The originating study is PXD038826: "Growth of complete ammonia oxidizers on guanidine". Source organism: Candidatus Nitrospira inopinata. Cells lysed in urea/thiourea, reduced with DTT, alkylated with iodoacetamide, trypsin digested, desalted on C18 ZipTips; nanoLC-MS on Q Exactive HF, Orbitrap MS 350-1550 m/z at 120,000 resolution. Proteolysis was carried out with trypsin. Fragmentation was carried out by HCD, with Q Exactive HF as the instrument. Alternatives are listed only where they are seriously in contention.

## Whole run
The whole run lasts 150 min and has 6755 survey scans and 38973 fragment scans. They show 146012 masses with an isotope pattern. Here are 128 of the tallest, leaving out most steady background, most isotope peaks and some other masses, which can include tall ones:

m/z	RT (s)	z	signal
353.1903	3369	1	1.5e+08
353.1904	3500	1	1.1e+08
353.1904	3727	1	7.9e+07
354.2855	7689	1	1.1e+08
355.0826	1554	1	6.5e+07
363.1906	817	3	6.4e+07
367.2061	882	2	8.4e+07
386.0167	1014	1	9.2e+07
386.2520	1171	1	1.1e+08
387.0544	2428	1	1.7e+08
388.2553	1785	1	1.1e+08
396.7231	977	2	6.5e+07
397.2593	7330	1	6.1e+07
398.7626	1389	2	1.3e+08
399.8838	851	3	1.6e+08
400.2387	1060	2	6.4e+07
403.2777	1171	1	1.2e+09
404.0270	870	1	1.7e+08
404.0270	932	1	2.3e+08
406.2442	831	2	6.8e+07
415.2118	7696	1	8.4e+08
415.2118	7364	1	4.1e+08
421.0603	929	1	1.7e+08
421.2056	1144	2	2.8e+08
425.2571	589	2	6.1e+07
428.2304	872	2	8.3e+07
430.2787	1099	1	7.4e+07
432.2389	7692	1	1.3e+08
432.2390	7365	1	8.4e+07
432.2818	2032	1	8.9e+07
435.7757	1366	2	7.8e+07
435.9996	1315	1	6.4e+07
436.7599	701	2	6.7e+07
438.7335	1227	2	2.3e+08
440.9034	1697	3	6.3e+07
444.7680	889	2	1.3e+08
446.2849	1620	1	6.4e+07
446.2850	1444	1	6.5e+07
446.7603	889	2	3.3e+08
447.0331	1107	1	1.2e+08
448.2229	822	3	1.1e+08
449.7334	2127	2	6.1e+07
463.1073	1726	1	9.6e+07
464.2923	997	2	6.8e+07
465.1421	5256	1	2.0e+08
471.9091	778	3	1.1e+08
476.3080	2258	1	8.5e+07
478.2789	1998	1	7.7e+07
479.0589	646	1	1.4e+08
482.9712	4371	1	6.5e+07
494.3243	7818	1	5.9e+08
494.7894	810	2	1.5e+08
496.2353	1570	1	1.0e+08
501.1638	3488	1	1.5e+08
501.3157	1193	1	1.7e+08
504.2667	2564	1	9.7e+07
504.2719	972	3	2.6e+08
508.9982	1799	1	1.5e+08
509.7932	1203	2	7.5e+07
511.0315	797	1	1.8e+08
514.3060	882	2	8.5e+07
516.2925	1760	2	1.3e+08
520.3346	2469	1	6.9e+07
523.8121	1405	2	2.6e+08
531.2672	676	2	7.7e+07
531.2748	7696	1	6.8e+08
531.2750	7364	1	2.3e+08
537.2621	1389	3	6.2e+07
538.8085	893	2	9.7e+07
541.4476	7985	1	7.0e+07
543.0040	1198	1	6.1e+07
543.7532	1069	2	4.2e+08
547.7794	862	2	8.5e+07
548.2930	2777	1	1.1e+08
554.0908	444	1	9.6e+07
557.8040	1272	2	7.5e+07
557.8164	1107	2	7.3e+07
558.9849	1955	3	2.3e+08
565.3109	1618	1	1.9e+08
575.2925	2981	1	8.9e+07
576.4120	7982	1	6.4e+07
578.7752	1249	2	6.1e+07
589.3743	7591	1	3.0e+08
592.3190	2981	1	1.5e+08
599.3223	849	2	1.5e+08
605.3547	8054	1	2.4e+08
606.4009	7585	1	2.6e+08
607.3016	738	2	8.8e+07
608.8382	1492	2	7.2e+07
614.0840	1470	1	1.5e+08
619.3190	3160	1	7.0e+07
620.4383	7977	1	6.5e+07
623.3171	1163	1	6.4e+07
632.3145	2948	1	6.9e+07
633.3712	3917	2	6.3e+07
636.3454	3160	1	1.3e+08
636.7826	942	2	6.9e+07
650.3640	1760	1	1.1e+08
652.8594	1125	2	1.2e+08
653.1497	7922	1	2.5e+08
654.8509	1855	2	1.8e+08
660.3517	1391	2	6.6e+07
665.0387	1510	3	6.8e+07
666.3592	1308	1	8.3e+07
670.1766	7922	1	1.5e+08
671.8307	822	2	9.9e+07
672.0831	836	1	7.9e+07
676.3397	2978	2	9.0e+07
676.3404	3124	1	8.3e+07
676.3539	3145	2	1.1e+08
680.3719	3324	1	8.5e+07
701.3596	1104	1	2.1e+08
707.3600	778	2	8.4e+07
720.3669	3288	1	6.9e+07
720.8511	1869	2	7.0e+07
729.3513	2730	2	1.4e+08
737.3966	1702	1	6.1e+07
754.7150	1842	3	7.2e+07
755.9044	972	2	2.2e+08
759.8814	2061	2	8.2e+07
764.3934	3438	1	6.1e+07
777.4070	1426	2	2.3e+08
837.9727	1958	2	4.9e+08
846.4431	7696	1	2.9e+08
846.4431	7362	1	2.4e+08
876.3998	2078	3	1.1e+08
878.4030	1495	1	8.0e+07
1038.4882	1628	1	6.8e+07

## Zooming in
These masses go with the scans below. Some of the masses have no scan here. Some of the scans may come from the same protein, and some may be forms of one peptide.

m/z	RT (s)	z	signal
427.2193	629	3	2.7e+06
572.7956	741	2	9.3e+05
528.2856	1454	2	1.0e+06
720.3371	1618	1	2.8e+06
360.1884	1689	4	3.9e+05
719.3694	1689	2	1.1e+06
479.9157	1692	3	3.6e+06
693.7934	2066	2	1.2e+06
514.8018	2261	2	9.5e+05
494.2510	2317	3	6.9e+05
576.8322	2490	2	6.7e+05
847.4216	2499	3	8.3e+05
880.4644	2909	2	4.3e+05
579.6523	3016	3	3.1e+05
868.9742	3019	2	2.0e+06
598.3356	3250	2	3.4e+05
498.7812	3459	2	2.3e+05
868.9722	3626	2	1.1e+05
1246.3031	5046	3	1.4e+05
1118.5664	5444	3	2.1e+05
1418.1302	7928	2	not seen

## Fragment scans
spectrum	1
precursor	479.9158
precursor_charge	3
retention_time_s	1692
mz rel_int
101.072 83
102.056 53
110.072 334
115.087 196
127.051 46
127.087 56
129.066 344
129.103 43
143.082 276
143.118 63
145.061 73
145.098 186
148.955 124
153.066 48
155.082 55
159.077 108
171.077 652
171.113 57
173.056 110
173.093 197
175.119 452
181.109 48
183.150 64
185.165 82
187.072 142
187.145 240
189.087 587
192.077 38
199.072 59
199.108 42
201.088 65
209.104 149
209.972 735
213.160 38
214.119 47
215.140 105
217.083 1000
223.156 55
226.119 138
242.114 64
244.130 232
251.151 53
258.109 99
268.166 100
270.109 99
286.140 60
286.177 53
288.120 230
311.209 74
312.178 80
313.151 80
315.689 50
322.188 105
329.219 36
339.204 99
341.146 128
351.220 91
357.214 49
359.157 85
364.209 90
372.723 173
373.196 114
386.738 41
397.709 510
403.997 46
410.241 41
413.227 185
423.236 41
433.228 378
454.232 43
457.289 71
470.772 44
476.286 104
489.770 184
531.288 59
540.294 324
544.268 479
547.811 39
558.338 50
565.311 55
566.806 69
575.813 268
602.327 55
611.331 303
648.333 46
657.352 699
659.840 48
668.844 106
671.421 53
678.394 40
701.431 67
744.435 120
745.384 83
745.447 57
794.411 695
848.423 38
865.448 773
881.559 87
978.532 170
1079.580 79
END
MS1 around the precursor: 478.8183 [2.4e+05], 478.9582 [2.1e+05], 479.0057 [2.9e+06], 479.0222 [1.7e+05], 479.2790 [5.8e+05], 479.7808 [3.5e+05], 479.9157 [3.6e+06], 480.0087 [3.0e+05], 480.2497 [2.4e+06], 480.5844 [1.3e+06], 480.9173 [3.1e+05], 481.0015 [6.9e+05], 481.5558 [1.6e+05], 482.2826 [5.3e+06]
Best candidate: TDAATIAHLMTHR (prob. 99%)
Peaks accounted for:
ion	m/z
y1	175.119
y2	312.178
y3	413.227
y4	544.268
y5	657.352
y6	794.411
y6++	397.709
y7	865.448
y7++	433.228
y8	978.532
y8++	489.770
y9	1079.580
y9++	540.294
y10++	575.813
y11++	611.331
y12++	668.844
b2	217.083
b3	288.120
b4	359.157
y7-NH3	848.423
y9-H2O++	531.288
y10-H2O++	566.806
y11-H2O++	602.327
y12-H2O++	659.840
b2-H2O	199.072
b3-H2O	270.109
b4-H2O	341.146
a2	189.087
AA-CO internal	115.087
AA internal	143.082
AT-CO internal	145.098
AT-H2O internal	155.082
DA-CO internal	159.077
AT internal	173.093
AH-CO internal	181.109
DA internal	187.072
TI-CO internal	187.145
AH internal	209.104
TI internal	215.140
HL-CO internal	223.156
AAT-H2O internal	226.119
AAT internal	244.130
HL internal	251.151
DAA internal	258.109
ATI-H2O internal	268.166
ATI internal	286.177
IAH internal	322.188
AATI internal	357.214
TIAH internal	423.236
imm H	110.072

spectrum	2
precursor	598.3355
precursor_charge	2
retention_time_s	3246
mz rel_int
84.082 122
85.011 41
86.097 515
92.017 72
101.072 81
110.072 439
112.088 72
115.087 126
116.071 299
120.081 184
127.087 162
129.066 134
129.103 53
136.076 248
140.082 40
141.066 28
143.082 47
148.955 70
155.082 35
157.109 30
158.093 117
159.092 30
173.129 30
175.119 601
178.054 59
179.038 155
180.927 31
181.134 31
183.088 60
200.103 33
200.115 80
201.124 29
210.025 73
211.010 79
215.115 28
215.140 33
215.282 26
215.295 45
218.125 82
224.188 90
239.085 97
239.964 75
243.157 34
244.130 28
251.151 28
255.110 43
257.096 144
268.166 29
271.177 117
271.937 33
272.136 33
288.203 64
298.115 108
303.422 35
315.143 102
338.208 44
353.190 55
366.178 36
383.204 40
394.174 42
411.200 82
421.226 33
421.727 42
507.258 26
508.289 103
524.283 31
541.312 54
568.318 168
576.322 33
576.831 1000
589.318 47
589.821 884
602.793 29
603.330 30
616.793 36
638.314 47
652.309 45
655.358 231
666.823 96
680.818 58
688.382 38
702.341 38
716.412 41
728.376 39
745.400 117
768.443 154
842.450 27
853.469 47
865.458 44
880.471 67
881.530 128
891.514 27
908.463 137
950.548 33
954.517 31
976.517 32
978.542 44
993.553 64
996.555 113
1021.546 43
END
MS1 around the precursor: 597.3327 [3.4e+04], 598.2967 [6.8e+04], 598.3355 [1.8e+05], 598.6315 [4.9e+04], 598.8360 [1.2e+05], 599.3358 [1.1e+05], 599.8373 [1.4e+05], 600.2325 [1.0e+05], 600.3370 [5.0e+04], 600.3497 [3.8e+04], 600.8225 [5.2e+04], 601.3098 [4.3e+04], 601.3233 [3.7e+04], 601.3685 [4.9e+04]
Best candidate: [Carbamyl]-RDLLFGYLR (prob. 85%)
Peaks accounted for:
ion	m/z
y1	175.119
y2	288.203
y4	508.289
y5	655.358
y6	768.443
y7	881.530
y8	996.555
b1	200.115
b2	315.143
b4	541.312
b5	688.382
b6	745.400
b7	908.463
b8	1021.546
y1-H2O	157.109
y1-NH3	158.093
y2-NH3	271.177
y8-H2O	978.542
b2-NH3	298.115
b3-NH3	411.200
b4-NH3	524.283
b6-NH3	728.376
a7	880.471
a8	993.553
p-NH3++	589.821
imm L/I	86.097
imm R-NH3	112.088
imm F	120.081
imm Y	136.076

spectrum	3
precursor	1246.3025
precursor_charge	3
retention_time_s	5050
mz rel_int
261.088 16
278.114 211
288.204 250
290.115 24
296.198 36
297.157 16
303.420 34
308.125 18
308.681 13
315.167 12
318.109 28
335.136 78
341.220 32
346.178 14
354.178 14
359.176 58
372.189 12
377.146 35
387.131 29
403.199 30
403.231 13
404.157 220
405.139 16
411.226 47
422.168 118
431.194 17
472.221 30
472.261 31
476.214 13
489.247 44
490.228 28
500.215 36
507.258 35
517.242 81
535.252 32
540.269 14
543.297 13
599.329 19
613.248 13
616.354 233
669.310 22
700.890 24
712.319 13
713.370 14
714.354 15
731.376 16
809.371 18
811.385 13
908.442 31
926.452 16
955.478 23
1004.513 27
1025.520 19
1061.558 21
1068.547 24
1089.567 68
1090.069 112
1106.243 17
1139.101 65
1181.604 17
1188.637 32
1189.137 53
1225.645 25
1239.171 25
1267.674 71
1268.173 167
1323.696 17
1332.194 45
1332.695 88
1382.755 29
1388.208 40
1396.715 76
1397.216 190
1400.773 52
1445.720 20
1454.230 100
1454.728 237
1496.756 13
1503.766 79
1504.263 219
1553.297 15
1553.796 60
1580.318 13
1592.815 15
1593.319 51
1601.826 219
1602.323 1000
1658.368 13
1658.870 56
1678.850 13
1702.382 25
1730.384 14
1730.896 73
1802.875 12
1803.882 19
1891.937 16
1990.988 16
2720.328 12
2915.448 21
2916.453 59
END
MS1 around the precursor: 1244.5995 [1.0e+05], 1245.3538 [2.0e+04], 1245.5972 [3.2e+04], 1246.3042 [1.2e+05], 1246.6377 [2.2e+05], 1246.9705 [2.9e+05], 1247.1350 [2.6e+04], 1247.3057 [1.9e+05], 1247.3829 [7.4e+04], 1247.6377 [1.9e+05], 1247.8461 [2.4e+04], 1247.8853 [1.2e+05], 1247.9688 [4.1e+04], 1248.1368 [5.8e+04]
Best candidate: NYGSLPVVDEEGTVVGIVTEYDLLQAMIDGRDLR (prob. 99%)
Peaks accounted for:
ion	m/z
y2	288.204
y3	403.231
y5	616.354
y5++	308.681
y12	1400.773
y12++	700.890
y14	1678.850
y17++	1004.513
y19++	1089.567
y20++	1139.101
y21++	1188.637
y22++	1239.171
y23++	1267.674
y24++	1332.194
y25++	1396.715
y26++	1454.230
y27++	1503.766
y28++	1553.297
y29++	1601.826
y30++	1658.368
y32++	1730.384
b2	278.114
b3	335.136
b4	422.168
b5	535.252
b7	731.376
y5-NH3	599.329
y12-H2O	1382.755
y16-NH3	1891.937
y17-NH3	1990.988
y25-NH3++	1388.208
y26-NH3++	1445.720
y29-H2O++	1592.815
y29-NH3++	1593.319
b2-NH3	261.088
b3-NH3	318.109
b4-H2O	404.157
b4-NH3	405.139
b5-H2O	517.242
b7-H2O	713.370
b7-NH3	714.354
a5	507.258
YGS-H2O internal	290.115
PVV internal	296.198
YGS internal	308.125
PVVD internal	411.226
AMID internal	431.194
PVVDE internal	540.269
PVVDEE internal	669.310
y19++ 13C	1090.069
y21++ 13C	1189.137
y23++ 13C	1268.173
y24++ 13C	1332.695
y25++ 13C	1397.216
y26++ 13C	1454.728
y27++ 13C	1504.263

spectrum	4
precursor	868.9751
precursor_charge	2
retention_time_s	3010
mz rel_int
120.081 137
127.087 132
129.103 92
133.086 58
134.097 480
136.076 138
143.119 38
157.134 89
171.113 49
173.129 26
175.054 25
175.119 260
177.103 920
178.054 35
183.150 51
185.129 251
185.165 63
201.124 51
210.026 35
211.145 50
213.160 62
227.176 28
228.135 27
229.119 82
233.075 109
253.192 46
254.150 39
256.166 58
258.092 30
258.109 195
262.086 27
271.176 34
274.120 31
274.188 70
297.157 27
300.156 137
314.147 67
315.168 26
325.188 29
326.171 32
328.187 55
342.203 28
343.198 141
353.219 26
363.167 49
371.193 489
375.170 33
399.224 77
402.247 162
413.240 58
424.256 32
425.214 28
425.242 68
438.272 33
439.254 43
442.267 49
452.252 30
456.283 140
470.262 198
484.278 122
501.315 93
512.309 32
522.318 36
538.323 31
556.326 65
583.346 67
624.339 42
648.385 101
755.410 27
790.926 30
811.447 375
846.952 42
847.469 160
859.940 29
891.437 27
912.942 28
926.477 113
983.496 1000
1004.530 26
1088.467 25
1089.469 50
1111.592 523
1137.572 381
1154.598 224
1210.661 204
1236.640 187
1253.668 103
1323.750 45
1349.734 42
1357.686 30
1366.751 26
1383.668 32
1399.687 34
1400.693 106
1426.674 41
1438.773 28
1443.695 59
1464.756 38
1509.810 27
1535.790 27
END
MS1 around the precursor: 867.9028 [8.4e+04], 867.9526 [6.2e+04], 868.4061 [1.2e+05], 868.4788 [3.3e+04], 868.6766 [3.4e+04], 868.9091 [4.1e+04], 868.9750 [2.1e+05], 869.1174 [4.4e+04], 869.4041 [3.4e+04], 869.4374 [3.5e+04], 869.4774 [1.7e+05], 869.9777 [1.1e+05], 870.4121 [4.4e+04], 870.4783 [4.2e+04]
Best candidate: IAADLVK[Carbamyl]GDYFVQVR (prob. 90%)
Peaks accounted for:
ion	m/z
y1	175.119
y2	274.188
y3	402.247
y4	501.315
y5	648.385
y6	811.447
y8	983.496
y9	1154.598
y10	1253.668
y11	1366.751
b2	185.129
b3	256.166
b4	371.193
b5	484.278
b6	583.346
y9-NH3	1137.572
y11-NH3	1349.734
y12-NH3	1464.756
y13-NH3	1535.790
a2	157.134
a4	343.198
a5	456.283
LV-CO internal	185.165
DL-CO internal	201.124
LV internal	213.160
VQ internal	228.135
DL internal	229.119
AAD internal	258.109
VK[Carbamyl] internal	271.176
ADL internal	300.156
DLV internal	328.187
ADLV internal	399.224
imm F	120.081
imm Y	136.076

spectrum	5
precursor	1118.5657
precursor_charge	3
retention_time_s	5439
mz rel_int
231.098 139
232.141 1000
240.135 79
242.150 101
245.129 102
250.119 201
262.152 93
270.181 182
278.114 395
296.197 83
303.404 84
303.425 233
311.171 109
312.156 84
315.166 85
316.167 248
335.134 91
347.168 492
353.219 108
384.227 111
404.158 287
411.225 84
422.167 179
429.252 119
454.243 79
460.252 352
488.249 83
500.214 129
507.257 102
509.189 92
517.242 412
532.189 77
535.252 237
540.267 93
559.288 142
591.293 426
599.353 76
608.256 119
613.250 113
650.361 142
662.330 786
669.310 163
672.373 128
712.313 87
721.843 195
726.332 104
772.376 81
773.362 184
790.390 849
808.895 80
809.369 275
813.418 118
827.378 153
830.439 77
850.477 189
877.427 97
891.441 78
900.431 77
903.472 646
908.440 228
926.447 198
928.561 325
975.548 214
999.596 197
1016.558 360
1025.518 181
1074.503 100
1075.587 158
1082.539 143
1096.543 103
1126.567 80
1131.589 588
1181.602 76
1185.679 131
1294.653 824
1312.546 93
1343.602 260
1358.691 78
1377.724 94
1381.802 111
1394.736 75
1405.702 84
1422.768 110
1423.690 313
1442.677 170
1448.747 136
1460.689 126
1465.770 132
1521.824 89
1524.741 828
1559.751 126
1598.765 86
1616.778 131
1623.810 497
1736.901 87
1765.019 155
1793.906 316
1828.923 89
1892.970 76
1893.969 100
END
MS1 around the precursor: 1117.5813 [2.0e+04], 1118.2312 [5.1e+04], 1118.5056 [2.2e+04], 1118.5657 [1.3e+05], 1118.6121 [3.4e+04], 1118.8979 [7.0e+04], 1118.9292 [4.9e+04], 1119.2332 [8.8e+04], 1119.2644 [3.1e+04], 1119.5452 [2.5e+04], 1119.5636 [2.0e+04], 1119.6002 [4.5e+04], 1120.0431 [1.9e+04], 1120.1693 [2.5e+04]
Best candidate: NYGSLPVVDEEGTVVGIVTEYDLLQAMIDGR picked at isotope +1 (prob. 99%)
Peaks accounted for:
ion	m/z
y2	232.141
y3	347.168
y4	460.252
y5	591.293
y6	662.330
y7	790.390
y8	903.472
y9	1016.558
y10	1131.589
y11	1294.653
y12	1423.690
y13	1524.741
y14	1623.810
y15	1736.901
y16	1793.906
y17	1892.970
b2	278.114
b3	335.134
b4	422.167
b5	535.252
b8	830.439
b10	1074.503
b14	1460.689
b15	1559.751
b16	1616.778
b18	1828.923
y7-H2O	772.376
y7-NH3	773.362
b4-H2O	404.158
b5-H2O	517.242
b8-NH3	813.418
b13-H2O	1343.602
b14-H2O	1442.677
b16-H2O	1598.765
a2	250.119
a5	507.257
TE internal	231.098
LQ internal	242.150
VGI internal	270.181
PVV internal	296.197
AMI internal	316.167
PVVD internal	411.225
TEYD internal	509.189
PVVDE internal	540.267
PVVDEE internal	669.310
y17 13C	1893.969

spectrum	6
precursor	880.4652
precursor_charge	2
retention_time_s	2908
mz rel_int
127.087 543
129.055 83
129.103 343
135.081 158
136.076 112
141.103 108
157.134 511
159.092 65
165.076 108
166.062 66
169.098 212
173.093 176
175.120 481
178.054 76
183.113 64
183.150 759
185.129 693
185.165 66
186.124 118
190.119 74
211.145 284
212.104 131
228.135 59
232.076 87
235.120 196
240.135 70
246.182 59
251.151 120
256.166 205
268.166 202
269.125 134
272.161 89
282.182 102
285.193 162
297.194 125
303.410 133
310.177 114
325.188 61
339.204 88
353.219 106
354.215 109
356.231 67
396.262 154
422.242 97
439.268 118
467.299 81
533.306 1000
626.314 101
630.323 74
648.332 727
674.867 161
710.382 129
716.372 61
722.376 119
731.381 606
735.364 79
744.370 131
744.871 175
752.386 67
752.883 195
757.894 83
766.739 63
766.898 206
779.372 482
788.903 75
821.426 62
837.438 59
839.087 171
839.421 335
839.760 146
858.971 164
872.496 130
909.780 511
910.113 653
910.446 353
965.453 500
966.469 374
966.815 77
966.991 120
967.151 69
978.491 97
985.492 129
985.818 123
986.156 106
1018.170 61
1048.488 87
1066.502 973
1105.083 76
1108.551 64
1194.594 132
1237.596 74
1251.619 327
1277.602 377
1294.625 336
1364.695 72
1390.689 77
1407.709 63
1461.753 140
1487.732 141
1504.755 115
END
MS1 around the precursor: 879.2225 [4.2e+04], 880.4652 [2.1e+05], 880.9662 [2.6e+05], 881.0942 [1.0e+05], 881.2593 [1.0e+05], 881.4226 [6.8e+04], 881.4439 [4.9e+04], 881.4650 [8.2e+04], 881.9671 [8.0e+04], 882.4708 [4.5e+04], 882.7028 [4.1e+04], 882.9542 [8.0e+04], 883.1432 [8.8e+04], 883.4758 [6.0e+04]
Best candidate: AIAPIGK[Formyl]TWM[Oxidation]NGSTLR (prob. 35%)
Peaks accounted for:
ion	m/z
y1	175.120
y5	533.306
y10	1237.596
y11	1294.625
y12	1407.709
y13	1504.755
y13++	752.883
b2	185.129
b3	256.166
b4	353.219
y6-NH3	630.323
y11-NH3	1277.602
y12-NH3	1390.689
y13-NH3	1487.732
y13-NH3++	744.370
a2	157.134
PIG internal	268.166
IAP internal	282.182
APIG internal	339.204
imm W	159.092
y13-NH3++ 13C	744.871

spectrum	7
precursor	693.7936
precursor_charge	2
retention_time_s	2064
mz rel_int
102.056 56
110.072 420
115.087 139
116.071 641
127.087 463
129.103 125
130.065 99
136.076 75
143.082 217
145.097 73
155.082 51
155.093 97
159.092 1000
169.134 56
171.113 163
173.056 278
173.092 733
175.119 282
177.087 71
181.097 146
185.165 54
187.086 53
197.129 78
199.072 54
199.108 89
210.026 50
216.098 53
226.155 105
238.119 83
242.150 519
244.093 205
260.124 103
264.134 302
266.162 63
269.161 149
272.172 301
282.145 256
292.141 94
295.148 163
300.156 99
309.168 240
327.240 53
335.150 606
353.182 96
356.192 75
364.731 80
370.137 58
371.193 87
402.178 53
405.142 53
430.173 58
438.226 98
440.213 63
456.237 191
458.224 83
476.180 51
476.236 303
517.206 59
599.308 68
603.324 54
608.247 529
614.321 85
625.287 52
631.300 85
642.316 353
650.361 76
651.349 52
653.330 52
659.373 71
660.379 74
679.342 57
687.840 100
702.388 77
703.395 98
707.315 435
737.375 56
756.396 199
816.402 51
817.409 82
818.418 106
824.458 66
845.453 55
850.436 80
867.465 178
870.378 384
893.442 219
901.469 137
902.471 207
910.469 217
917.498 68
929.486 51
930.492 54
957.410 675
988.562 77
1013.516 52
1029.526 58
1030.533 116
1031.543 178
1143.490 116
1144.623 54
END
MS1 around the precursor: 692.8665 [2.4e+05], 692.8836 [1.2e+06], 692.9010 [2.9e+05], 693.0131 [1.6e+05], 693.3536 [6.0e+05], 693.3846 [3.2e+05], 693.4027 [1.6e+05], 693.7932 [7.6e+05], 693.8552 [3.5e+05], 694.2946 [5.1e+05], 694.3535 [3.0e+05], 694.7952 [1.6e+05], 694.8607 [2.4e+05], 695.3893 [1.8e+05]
Best candidate: DGAWSYVGTDC[Carbamidomethyl]R (prob. 99%)
Peaks accounted for:
ion	m/z
y1	175.119
y2	335.150
y5	608.247
y6	707.315
y7	870.378
y8	957.410
y9	1143.490
b2	173.056
b3	244.093
b4	430.173
b5	517.206
a3	216.098
a4	402.178
imm Y	136.076
imm W	159.092

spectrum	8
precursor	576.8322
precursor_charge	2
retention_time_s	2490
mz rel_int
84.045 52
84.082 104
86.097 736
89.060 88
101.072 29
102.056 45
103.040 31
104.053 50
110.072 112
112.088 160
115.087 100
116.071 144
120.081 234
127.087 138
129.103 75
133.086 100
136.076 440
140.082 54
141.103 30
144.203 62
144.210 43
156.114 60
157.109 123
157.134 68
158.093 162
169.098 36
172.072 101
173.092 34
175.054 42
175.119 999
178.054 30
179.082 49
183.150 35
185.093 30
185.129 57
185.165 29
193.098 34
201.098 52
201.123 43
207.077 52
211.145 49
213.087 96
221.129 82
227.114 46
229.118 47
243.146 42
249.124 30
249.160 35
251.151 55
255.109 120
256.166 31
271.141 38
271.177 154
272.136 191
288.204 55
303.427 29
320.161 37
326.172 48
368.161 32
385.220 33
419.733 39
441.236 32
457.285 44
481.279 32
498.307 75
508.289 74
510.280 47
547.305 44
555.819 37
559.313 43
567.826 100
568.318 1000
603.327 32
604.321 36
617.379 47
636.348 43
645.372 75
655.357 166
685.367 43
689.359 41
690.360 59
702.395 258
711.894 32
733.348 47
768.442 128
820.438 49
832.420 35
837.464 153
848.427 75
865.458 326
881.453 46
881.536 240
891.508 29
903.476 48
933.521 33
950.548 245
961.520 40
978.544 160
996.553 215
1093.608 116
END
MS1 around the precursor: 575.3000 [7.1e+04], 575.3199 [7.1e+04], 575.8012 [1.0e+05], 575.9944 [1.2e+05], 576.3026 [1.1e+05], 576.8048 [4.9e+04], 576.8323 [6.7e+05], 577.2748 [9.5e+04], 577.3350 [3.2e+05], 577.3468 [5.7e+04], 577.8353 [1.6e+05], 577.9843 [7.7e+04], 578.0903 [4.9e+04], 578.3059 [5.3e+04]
Against scan 2, this peptide measures about 43.01 Da lighter. The peaks in common include that scan's y1, y2, y4, y5, y6 and y8. Moved by the same mass: that scan's b2 to 272.136, b4 to 498.307, b5 to 645.372, b6 to 702.395, b7 to 865.458.
Best candidate: RDLLFGYLR (prob. 99%)
Peaks accounted for:
ion	m/z
y1	175.119
y2	288.204
y4	508.289
y5	655.357
y6	768.442
y8	996.553
b2	272.136
b3	385.220
b4	498.307
b5	645.372
b6	702.395
b7	865.458
b8	978.544
y1-H2O	157.109
y1-NH3	158.093
y2-NH3	271.177
b2-NH3	255.109
b4-NH3	481.279
b6-NH3	685.367
b7-NH3	848.427
b8-NH3	961.520
a5	617.379
a7	837.464
a8	950.548
p-H2O++	567.826
p-NH3++	568.318
DL-CO internal	201.123
DL internal	229.118
FGY internal	368.161
imm L/I	86.097
imm R-NH3	112.088
imm F	120.081
imm Y	136.076

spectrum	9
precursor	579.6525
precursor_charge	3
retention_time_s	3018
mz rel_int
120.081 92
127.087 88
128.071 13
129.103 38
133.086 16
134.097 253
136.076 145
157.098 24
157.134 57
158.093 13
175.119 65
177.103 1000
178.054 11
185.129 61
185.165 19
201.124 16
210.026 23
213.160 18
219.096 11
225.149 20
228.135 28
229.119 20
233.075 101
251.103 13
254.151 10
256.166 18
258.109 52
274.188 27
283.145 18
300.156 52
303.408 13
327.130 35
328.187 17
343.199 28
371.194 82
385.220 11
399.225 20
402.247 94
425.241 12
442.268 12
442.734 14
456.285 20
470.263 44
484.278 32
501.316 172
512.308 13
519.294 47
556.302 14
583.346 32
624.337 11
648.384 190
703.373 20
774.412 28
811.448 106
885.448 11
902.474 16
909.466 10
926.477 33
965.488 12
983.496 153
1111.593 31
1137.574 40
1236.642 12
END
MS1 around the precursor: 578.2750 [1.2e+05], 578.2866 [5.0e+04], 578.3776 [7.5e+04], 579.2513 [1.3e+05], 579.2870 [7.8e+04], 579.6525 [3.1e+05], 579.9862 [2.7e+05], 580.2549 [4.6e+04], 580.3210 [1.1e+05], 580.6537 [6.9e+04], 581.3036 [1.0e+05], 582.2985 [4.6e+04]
Best candidate: no peptide assigned

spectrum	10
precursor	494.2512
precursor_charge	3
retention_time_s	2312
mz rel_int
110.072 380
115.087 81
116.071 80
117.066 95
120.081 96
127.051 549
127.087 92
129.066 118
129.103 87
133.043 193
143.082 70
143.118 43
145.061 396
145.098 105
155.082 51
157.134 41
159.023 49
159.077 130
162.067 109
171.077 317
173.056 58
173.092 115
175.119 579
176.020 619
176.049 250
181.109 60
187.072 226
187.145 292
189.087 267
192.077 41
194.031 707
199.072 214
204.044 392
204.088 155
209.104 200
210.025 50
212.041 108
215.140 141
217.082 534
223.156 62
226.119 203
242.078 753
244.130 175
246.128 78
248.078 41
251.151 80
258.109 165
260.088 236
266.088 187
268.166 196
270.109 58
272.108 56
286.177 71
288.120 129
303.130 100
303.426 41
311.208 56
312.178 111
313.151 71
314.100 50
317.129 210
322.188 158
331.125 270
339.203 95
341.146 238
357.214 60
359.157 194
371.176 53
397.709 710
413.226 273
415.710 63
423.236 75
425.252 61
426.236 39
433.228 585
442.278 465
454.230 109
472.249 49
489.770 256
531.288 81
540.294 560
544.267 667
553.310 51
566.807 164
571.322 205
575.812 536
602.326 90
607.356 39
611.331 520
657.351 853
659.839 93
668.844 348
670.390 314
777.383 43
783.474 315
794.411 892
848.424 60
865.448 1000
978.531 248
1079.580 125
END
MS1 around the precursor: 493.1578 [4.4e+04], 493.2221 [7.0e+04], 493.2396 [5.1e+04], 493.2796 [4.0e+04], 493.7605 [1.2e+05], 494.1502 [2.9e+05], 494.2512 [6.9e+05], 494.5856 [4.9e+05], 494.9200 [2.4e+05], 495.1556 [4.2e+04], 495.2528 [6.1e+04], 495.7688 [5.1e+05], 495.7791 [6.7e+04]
Against scan 1, this peptide measures about 43.01 Da heavier. Recurring here: scan 1's y7++, y8, y8++, y9, y9++, y10++, y11++ and y12++. Moved by the same mass: that scan's b2 to 260.088, b3 to 331.125.
Best candidate: [Carbamyl]-TDAATIAHLMTHR (prob. 85%)
Peaks accounted for:
ion	m/z
y1	175.119
y2	312.178
y3	413.226
y4	544.267
y5	657.351
y6	794.411
y6++	397.709
y7	865.448
y7++	433.228
y8	978.531
y8++	489.770
y9	1079.580
y9++	540.294
y10++	575.812
y11++	611.331
y12++	668.844
b1	145.061
b2	260.088
b3	331.125
y6-NH3	777.383
y7-NH3	848.424
y9-H2O++	531.288
y10-H2O++	566.807
y11-H2O++	602.326
y12-H2O++	659.839
b2-H2O	242.078
a1	117.066
a3	303.130
AA-CO internal	115.087
AA internal	143.082
AT-CO internal	145.098
AT-H2O internal	155.082
DA-CO internal	159.077
AT internal	173.092
AH-CO internal	181.109
DA internal	187.072
TI-CO internal	187.145
AH internal	209.104
TI internal	215.140
HL-CO internal	223.156
AAT-H2O internal	226.119
AAT internal	244.130
HL internal	251.151
DAA internal	258.109
ATI-H2O internal	268.166
ATI internal	286.177
IAH internal	322.188
AATI internal	357.214
DAAT internal	359.157
TIAH internal	423.236
imm H	110.072

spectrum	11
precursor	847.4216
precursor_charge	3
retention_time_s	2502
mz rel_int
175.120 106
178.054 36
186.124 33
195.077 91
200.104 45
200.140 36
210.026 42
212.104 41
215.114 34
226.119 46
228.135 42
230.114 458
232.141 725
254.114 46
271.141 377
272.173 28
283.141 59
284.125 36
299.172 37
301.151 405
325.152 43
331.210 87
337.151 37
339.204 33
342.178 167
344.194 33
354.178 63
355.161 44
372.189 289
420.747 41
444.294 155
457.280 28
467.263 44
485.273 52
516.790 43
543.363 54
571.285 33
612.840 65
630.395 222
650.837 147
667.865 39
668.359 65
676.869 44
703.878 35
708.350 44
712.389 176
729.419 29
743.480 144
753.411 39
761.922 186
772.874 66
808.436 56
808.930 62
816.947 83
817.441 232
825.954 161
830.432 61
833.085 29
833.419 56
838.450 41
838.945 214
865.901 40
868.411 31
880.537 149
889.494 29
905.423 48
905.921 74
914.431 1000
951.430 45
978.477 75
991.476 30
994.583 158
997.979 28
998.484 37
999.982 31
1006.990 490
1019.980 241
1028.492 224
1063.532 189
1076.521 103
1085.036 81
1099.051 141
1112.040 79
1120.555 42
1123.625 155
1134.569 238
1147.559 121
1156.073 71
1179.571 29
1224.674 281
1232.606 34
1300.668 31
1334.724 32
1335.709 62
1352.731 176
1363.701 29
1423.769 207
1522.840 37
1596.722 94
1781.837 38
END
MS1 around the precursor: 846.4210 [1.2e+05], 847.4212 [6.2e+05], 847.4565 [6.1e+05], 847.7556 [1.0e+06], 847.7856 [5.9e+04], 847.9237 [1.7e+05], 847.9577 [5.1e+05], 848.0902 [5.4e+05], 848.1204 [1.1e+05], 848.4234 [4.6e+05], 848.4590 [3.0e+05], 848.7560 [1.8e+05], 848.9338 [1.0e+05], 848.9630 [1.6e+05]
Best candidate: TQAAIGK[Carbamyl]PGEEDLYRFTATTDGR (prob. 85%)
Peaks accounted for:
ion	m/z
y1	175.120
y2	232.141
y8	868.411
y11	1300.668
y11++	650.837
y12++	708.350
y13++	772.874
y15++	865.901
y16++	914.431
y17++	999.982
y18++	1028.492
y19++	1085.036
y20++	1120.555
y21++	1156.073
b2	230.114
b3	301.151
b4	372.189
b5	485.273
y2-NH3	215.114
y16-H2O++	905.423
y16-NH3++	905.921
y17-NH3++	991.476
y18-NH3++	1019.980
y19-NH3++	1076.521
y20-NH3++	1112.040
y21-NH3++	1147.559
b2-H2O	212.104
b3-H2O	283.141
b3-NH3	284.125
b4-H2O	354.178
b4-NH3	355.161
b5-H2O	467.263
a4	344.194
a5	457.280
QA internal	200.104
QAA internal	271.141

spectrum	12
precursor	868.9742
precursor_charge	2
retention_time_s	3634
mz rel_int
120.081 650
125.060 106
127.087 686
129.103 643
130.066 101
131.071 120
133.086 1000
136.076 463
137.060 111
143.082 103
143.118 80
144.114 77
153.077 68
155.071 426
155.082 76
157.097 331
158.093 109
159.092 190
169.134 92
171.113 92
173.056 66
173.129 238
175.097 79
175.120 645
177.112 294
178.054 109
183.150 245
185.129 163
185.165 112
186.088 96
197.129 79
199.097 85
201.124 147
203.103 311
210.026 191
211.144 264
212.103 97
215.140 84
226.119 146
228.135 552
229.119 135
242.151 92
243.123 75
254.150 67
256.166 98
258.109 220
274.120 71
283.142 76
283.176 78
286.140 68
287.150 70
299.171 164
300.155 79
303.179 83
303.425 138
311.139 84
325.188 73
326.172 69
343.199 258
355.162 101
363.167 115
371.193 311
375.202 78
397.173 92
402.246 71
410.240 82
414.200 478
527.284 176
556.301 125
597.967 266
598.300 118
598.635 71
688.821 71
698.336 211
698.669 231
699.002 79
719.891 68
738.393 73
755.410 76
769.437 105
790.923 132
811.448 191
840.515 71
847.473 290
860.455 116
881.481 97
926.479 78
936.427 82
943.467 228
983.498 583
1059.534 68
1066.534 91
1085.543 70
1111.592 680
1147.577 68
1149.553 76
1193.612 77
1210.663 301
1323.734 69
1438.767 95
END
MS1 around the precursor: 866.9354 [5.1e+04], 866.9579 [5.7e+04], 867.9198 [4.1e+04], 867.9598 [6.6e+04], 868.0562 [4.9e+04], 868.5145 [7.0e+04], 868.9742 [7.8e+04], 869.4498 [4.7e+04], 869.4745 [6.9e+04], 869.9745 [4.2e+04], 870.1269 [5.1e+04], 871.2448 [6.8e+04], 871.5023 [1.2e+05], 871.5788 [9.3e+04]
The same precursor as scan 4, but 10 min later. A modification may sit on another residue here, which would move the fragments between the two sites. The peaks in common include that scan's y1, y3, y6 and y8.
Best candidate: [Carbamyl]-IAADLVKGDYFVQVR (prob. 85%)
Peaks accounted for:
ion	m/z
y1	175.120
y3	402.246
y6	811.448
y8	983.498
y9	1111.592
y9++	556.301
y10	1210.663
y11	1323.734
y12	1438.767
y12++	719.891
y13++	755.410
y14++	790.923
b1	157.097
b2	228.135
b3	299.171
b4	414.200
b5	527.284
y1-NH3	158.093
a1	129.103
p-NH3++	860.455
AAD internal	258.109
ADL internal	300.155
AADL internal	371.193
FVQ internal	375.202
imm F	120.081
imm Y	136.076

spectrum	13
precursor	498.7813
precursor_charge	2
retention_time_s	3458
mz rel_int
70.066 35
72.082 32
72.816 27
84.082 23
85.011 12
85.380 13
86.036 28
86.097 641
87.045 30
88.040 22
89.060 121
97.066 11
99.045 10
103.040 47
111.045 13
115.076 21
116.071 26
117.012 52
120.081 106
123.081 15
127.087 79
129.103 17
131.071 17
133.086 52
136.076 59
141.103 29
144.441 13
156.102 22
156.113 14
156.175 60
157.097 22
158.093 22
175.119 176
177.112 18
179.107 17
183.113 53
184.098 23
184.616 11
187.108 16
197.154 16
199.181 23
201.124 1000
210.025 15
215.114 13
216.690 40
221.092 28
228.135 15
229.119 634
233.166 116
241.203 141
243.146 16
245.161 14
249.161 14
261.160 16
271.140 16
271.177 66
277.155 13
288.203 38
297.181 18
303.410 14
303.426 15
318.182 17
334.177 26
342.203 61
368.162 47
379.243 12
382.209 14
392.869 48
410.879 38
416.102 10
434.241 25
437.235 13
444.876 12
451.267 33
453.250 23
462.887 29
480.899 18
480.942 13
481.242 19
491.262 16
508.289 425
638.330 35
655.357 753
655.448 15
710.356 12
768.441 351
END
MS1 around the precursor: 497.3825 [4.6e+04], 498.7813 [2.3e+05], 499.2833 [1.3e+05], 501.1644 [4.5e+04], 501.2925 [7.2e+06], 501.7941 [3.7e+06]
Compared with scan 8, the neutral mass is about 156.10 Da lighter. Recurring here: scan 8's y1, y2, y4, y5 and y6. Shifted by that mass: scan 8's b3 to 229.119 (b2 here), b4 to 342.203 (b3 here).
Best candidate: DLLFGYLR (prob. 99%)
Peaks accounted for:
ion	m/z
y1	175.119
y2	288.203
y3	451.267
y4	508.289
y5	655.357
y6	768.441
b2	229.119
b3	342.203
y1-NH3	158.093
y2-NH3	271.177
y3-NH3	434.241
y4-NH3	491.262
y5-NH3	638.330
a1	88.040
a2	201.124
GY internal	221.092
LF-CO internal	233.166
YL-CO internal	249.161
LF internal	261.160
YL internal	277.155
LFG internal	318.182
GYL internal	334.177
FGY internal	368.162
LFGY internal	481.242
imm L/I	86.097
imm F	120.081
imm Y	136.076

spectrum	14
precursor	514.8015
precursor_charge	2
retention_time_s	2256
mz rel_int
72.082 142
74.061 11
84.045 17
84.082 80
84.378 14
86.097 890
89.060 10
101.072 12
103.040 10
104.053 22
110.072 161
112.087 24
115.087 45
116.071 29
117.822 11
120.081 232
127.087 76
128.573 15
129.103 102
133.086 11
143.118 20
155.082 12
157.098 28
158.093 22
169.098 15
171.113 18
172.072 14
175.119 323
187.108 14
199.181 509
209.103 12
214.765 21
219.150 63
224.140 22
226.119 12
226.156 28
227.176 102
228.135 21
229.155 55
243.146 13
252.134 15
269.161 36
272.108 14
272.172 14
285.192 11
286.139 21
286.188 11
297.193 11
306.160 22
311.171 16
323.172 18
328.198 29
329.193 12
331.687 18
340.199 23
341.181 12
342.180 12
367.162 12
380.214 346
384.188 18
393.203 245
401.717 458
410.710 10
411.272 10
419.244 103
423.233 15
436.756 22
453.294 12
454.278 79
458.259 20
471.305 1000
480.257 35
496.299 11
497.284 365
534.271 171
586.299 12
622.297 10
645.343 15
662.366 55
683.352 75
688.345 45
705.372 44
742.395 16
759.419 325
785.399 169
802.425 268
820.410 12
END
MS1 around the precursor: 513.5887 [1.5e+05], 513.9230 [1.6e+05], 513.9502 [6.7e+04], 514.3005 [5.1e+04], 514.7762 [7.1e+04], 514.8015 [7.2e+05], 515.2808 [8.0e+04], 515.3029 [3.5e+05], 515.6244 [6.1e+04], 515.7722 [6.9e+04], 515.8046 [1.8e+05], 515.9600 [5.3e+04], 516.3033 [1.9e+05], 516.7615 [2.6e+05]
Best candidate: ILPK[Carbamyl]DLMR (prob. 85%)
Peaks accounted for:
ion	m/z
y1	175.119
y2	306.160
y3	419.244
y4	534.271
y5	705.372
y6	802.425
y6++	401.717
y7++	458.259
b2	227.176
y1-NH3	158.093
y5-NH3	688.345
y6-NH3	785.399
y6-NH3++	393.203
a2	199.181
PK[Carbamyl] internal	269.161
PK[Carbamyl]D internal	384.188
imm L/I	86.097
imm M	104.053
imm R-NH3	112.087

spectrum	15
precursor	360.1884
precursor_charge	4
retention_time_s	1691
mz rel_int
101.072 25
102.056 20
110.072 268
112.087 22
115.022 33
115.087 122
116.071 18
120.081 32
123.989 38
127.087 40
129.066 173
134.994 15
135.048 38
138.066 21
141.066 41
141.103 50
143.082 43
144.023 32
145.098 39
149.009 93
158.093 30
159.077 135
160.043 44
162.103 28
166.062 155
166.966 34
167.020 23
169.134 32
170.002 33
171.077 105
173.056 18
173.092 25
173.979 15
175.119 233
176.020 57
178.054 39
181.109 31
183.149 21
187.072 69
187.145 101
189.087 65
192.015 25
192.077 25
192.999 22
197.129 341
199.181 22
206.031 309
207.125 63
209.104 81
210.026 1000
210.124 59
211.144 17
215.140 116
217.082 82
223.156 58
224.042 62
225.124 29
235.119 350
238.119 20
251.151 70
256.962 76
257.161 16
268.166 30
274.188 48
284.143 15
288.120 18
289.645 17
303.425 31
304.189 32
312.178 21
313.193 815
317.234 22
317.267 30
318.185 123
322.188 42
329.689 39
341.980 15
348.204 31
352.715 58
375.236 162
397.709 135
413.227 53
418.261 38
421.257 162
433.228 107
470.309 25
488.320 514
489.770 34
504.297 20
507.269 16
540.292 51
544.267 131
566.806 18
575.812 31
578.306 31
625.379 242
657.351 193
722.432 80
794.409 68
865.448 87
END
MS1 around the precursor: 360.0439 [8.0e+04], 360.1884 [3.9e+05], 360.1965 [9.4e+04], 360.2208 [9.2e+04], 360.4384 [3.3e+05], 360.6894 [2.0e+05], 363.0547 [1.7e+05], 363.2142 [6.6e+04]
Same neutral mass as scan 1, in a different charge state and at about the same time. Recurring here: that scan's y5, y6, y6++, y7, y7++, y8++, y9++ and y10++.
Best candidate: TDAATIAHLMTHR (prob. 99%)
Peaks accounted for:
ion	m/z
y1	175.119
y2	312.178
y3	413.227
y4	544.267
y5	657.351
y6	794.409
y6++	397.709
y7	865.448
y7++	433.228
y8++	489.770
y9++	540.292
y10++	575.812
b2	217.082
b3	288.120
y1-NH3	158.093
y10-H2O++	566.806
a2	189.087
imm H	110.072
imm R-NH3	112.087

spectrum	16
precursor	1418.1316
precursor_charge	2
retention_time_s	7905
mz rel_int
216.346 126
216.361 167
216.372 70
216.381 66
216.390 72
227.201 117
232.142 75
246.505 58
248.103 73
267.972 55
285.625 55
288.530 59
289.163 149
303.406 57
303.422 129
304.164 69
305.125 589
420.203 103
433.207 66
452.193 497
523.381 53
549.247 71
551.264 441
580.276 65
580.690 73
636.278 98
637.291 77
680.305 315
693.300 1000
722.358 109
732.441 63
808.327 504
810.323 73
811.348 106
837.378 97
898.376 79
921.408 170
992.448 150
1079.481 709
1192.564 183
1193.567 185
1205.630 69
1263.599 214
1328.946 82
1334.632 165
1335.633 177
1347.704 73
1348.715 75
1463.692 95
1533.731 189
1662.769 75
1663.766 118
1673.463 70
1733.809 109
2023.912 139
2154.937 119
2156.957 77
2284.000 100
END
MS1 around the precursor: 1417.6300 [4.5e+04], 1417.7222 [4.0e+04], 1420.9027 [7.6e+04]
Best candidate: unknown

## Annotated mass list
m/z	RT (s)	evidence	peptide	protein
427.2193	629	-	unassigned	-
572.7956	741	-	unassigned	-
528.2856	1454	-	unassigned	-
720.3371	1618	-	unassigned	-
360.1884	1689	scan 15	TDAATIAHLMTHR	CBS domain-containing protein (A0A0S4KT14)
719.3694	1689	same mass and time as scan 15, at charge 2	TDAATIAHLMTHR	CBS domain-containing protein (A0A0S4KT14)
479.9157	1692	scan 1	TDAATIAHLMTHR	CBS domain-containing protein (A0A0S4KT14)
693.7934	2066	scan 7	DGAWSYVGTDC[Carbamidomethyl]R	Peptidase domain-containing protein (A0A0S4KS49)
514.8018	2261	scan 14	ILPK[Carbamyl]DLMR	Peptidase domain-containing protein (A0A0S4KS49)
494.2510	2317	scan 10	[Carbamyl]-TDAATIAHLMTHR	CBS domain-containing protein (A0A0S4KT14)
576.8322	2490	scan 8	RDLLFGYLR	CBS domain-containing protein (A0A0S4KT14)
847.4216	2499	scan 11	TQAAIGK[Carbamyl]PGEEDLYRFTATTDGR	Peptidase domain-containing protein (A0A0S4KS49)
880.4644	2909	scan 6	AIAPIGK[Formyl]TWM[Oxidation]NGSTLR (only a guess)	Peptidase domain-containing protein (A0A0S4KS49), if the peptide is right
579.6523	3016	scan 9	unassigned	-
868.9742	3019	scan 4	IAADLVK[Carbamyl]GDYFVQVR	Peptidase domain-containing protein (A0A0S4KS49)
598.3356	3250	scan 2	[Carbamyl]-RDLLFGYLR	CBS domain-containing protein (A0A0S4KT14)
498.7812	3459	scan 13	DLLFGYLR	CBS domain-containing protein (A0A0S4KT14)
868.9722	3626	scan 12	[Carbamyl]-IAADLVKGDYFVQVR	Peptidase domain-containing protein (A0A0S4KS49)
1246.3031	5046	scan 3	NYGSLPVVDEEGTVVGIVTEYDLLQAMIDGRDLR	CBS domain-containing protein (A0A0S4KT14)
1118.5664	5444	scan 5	NYGSLPVVDEEGTVVGIVTEYDLLQAMIDGR picked at isotope +1	CBS domain-containing protein (A0A0S4KT14)
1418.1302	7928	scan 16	unassigned	-

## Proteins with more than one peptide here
- Scans 1, 2, 3, 5, 8, 10, 13 and 15: 5 peptides of CBS domain-containing protein (NITINOP_0566, A0A0S4KT14, Candidatus Nitrospira). These scans cover residues 33-79 and 130-138 of its 144 residues.
- Scans 4, 7, 11, 12 and 14: 4 peptides of Peptidase domain-containing protein (NITINOP_0230, A0A0S4KS49, Candidatus Nitrospira). These scans cover residues 12-19, 95-106, 249-271 and 310-324 of its 342 residues. Scan 6 may belong here too.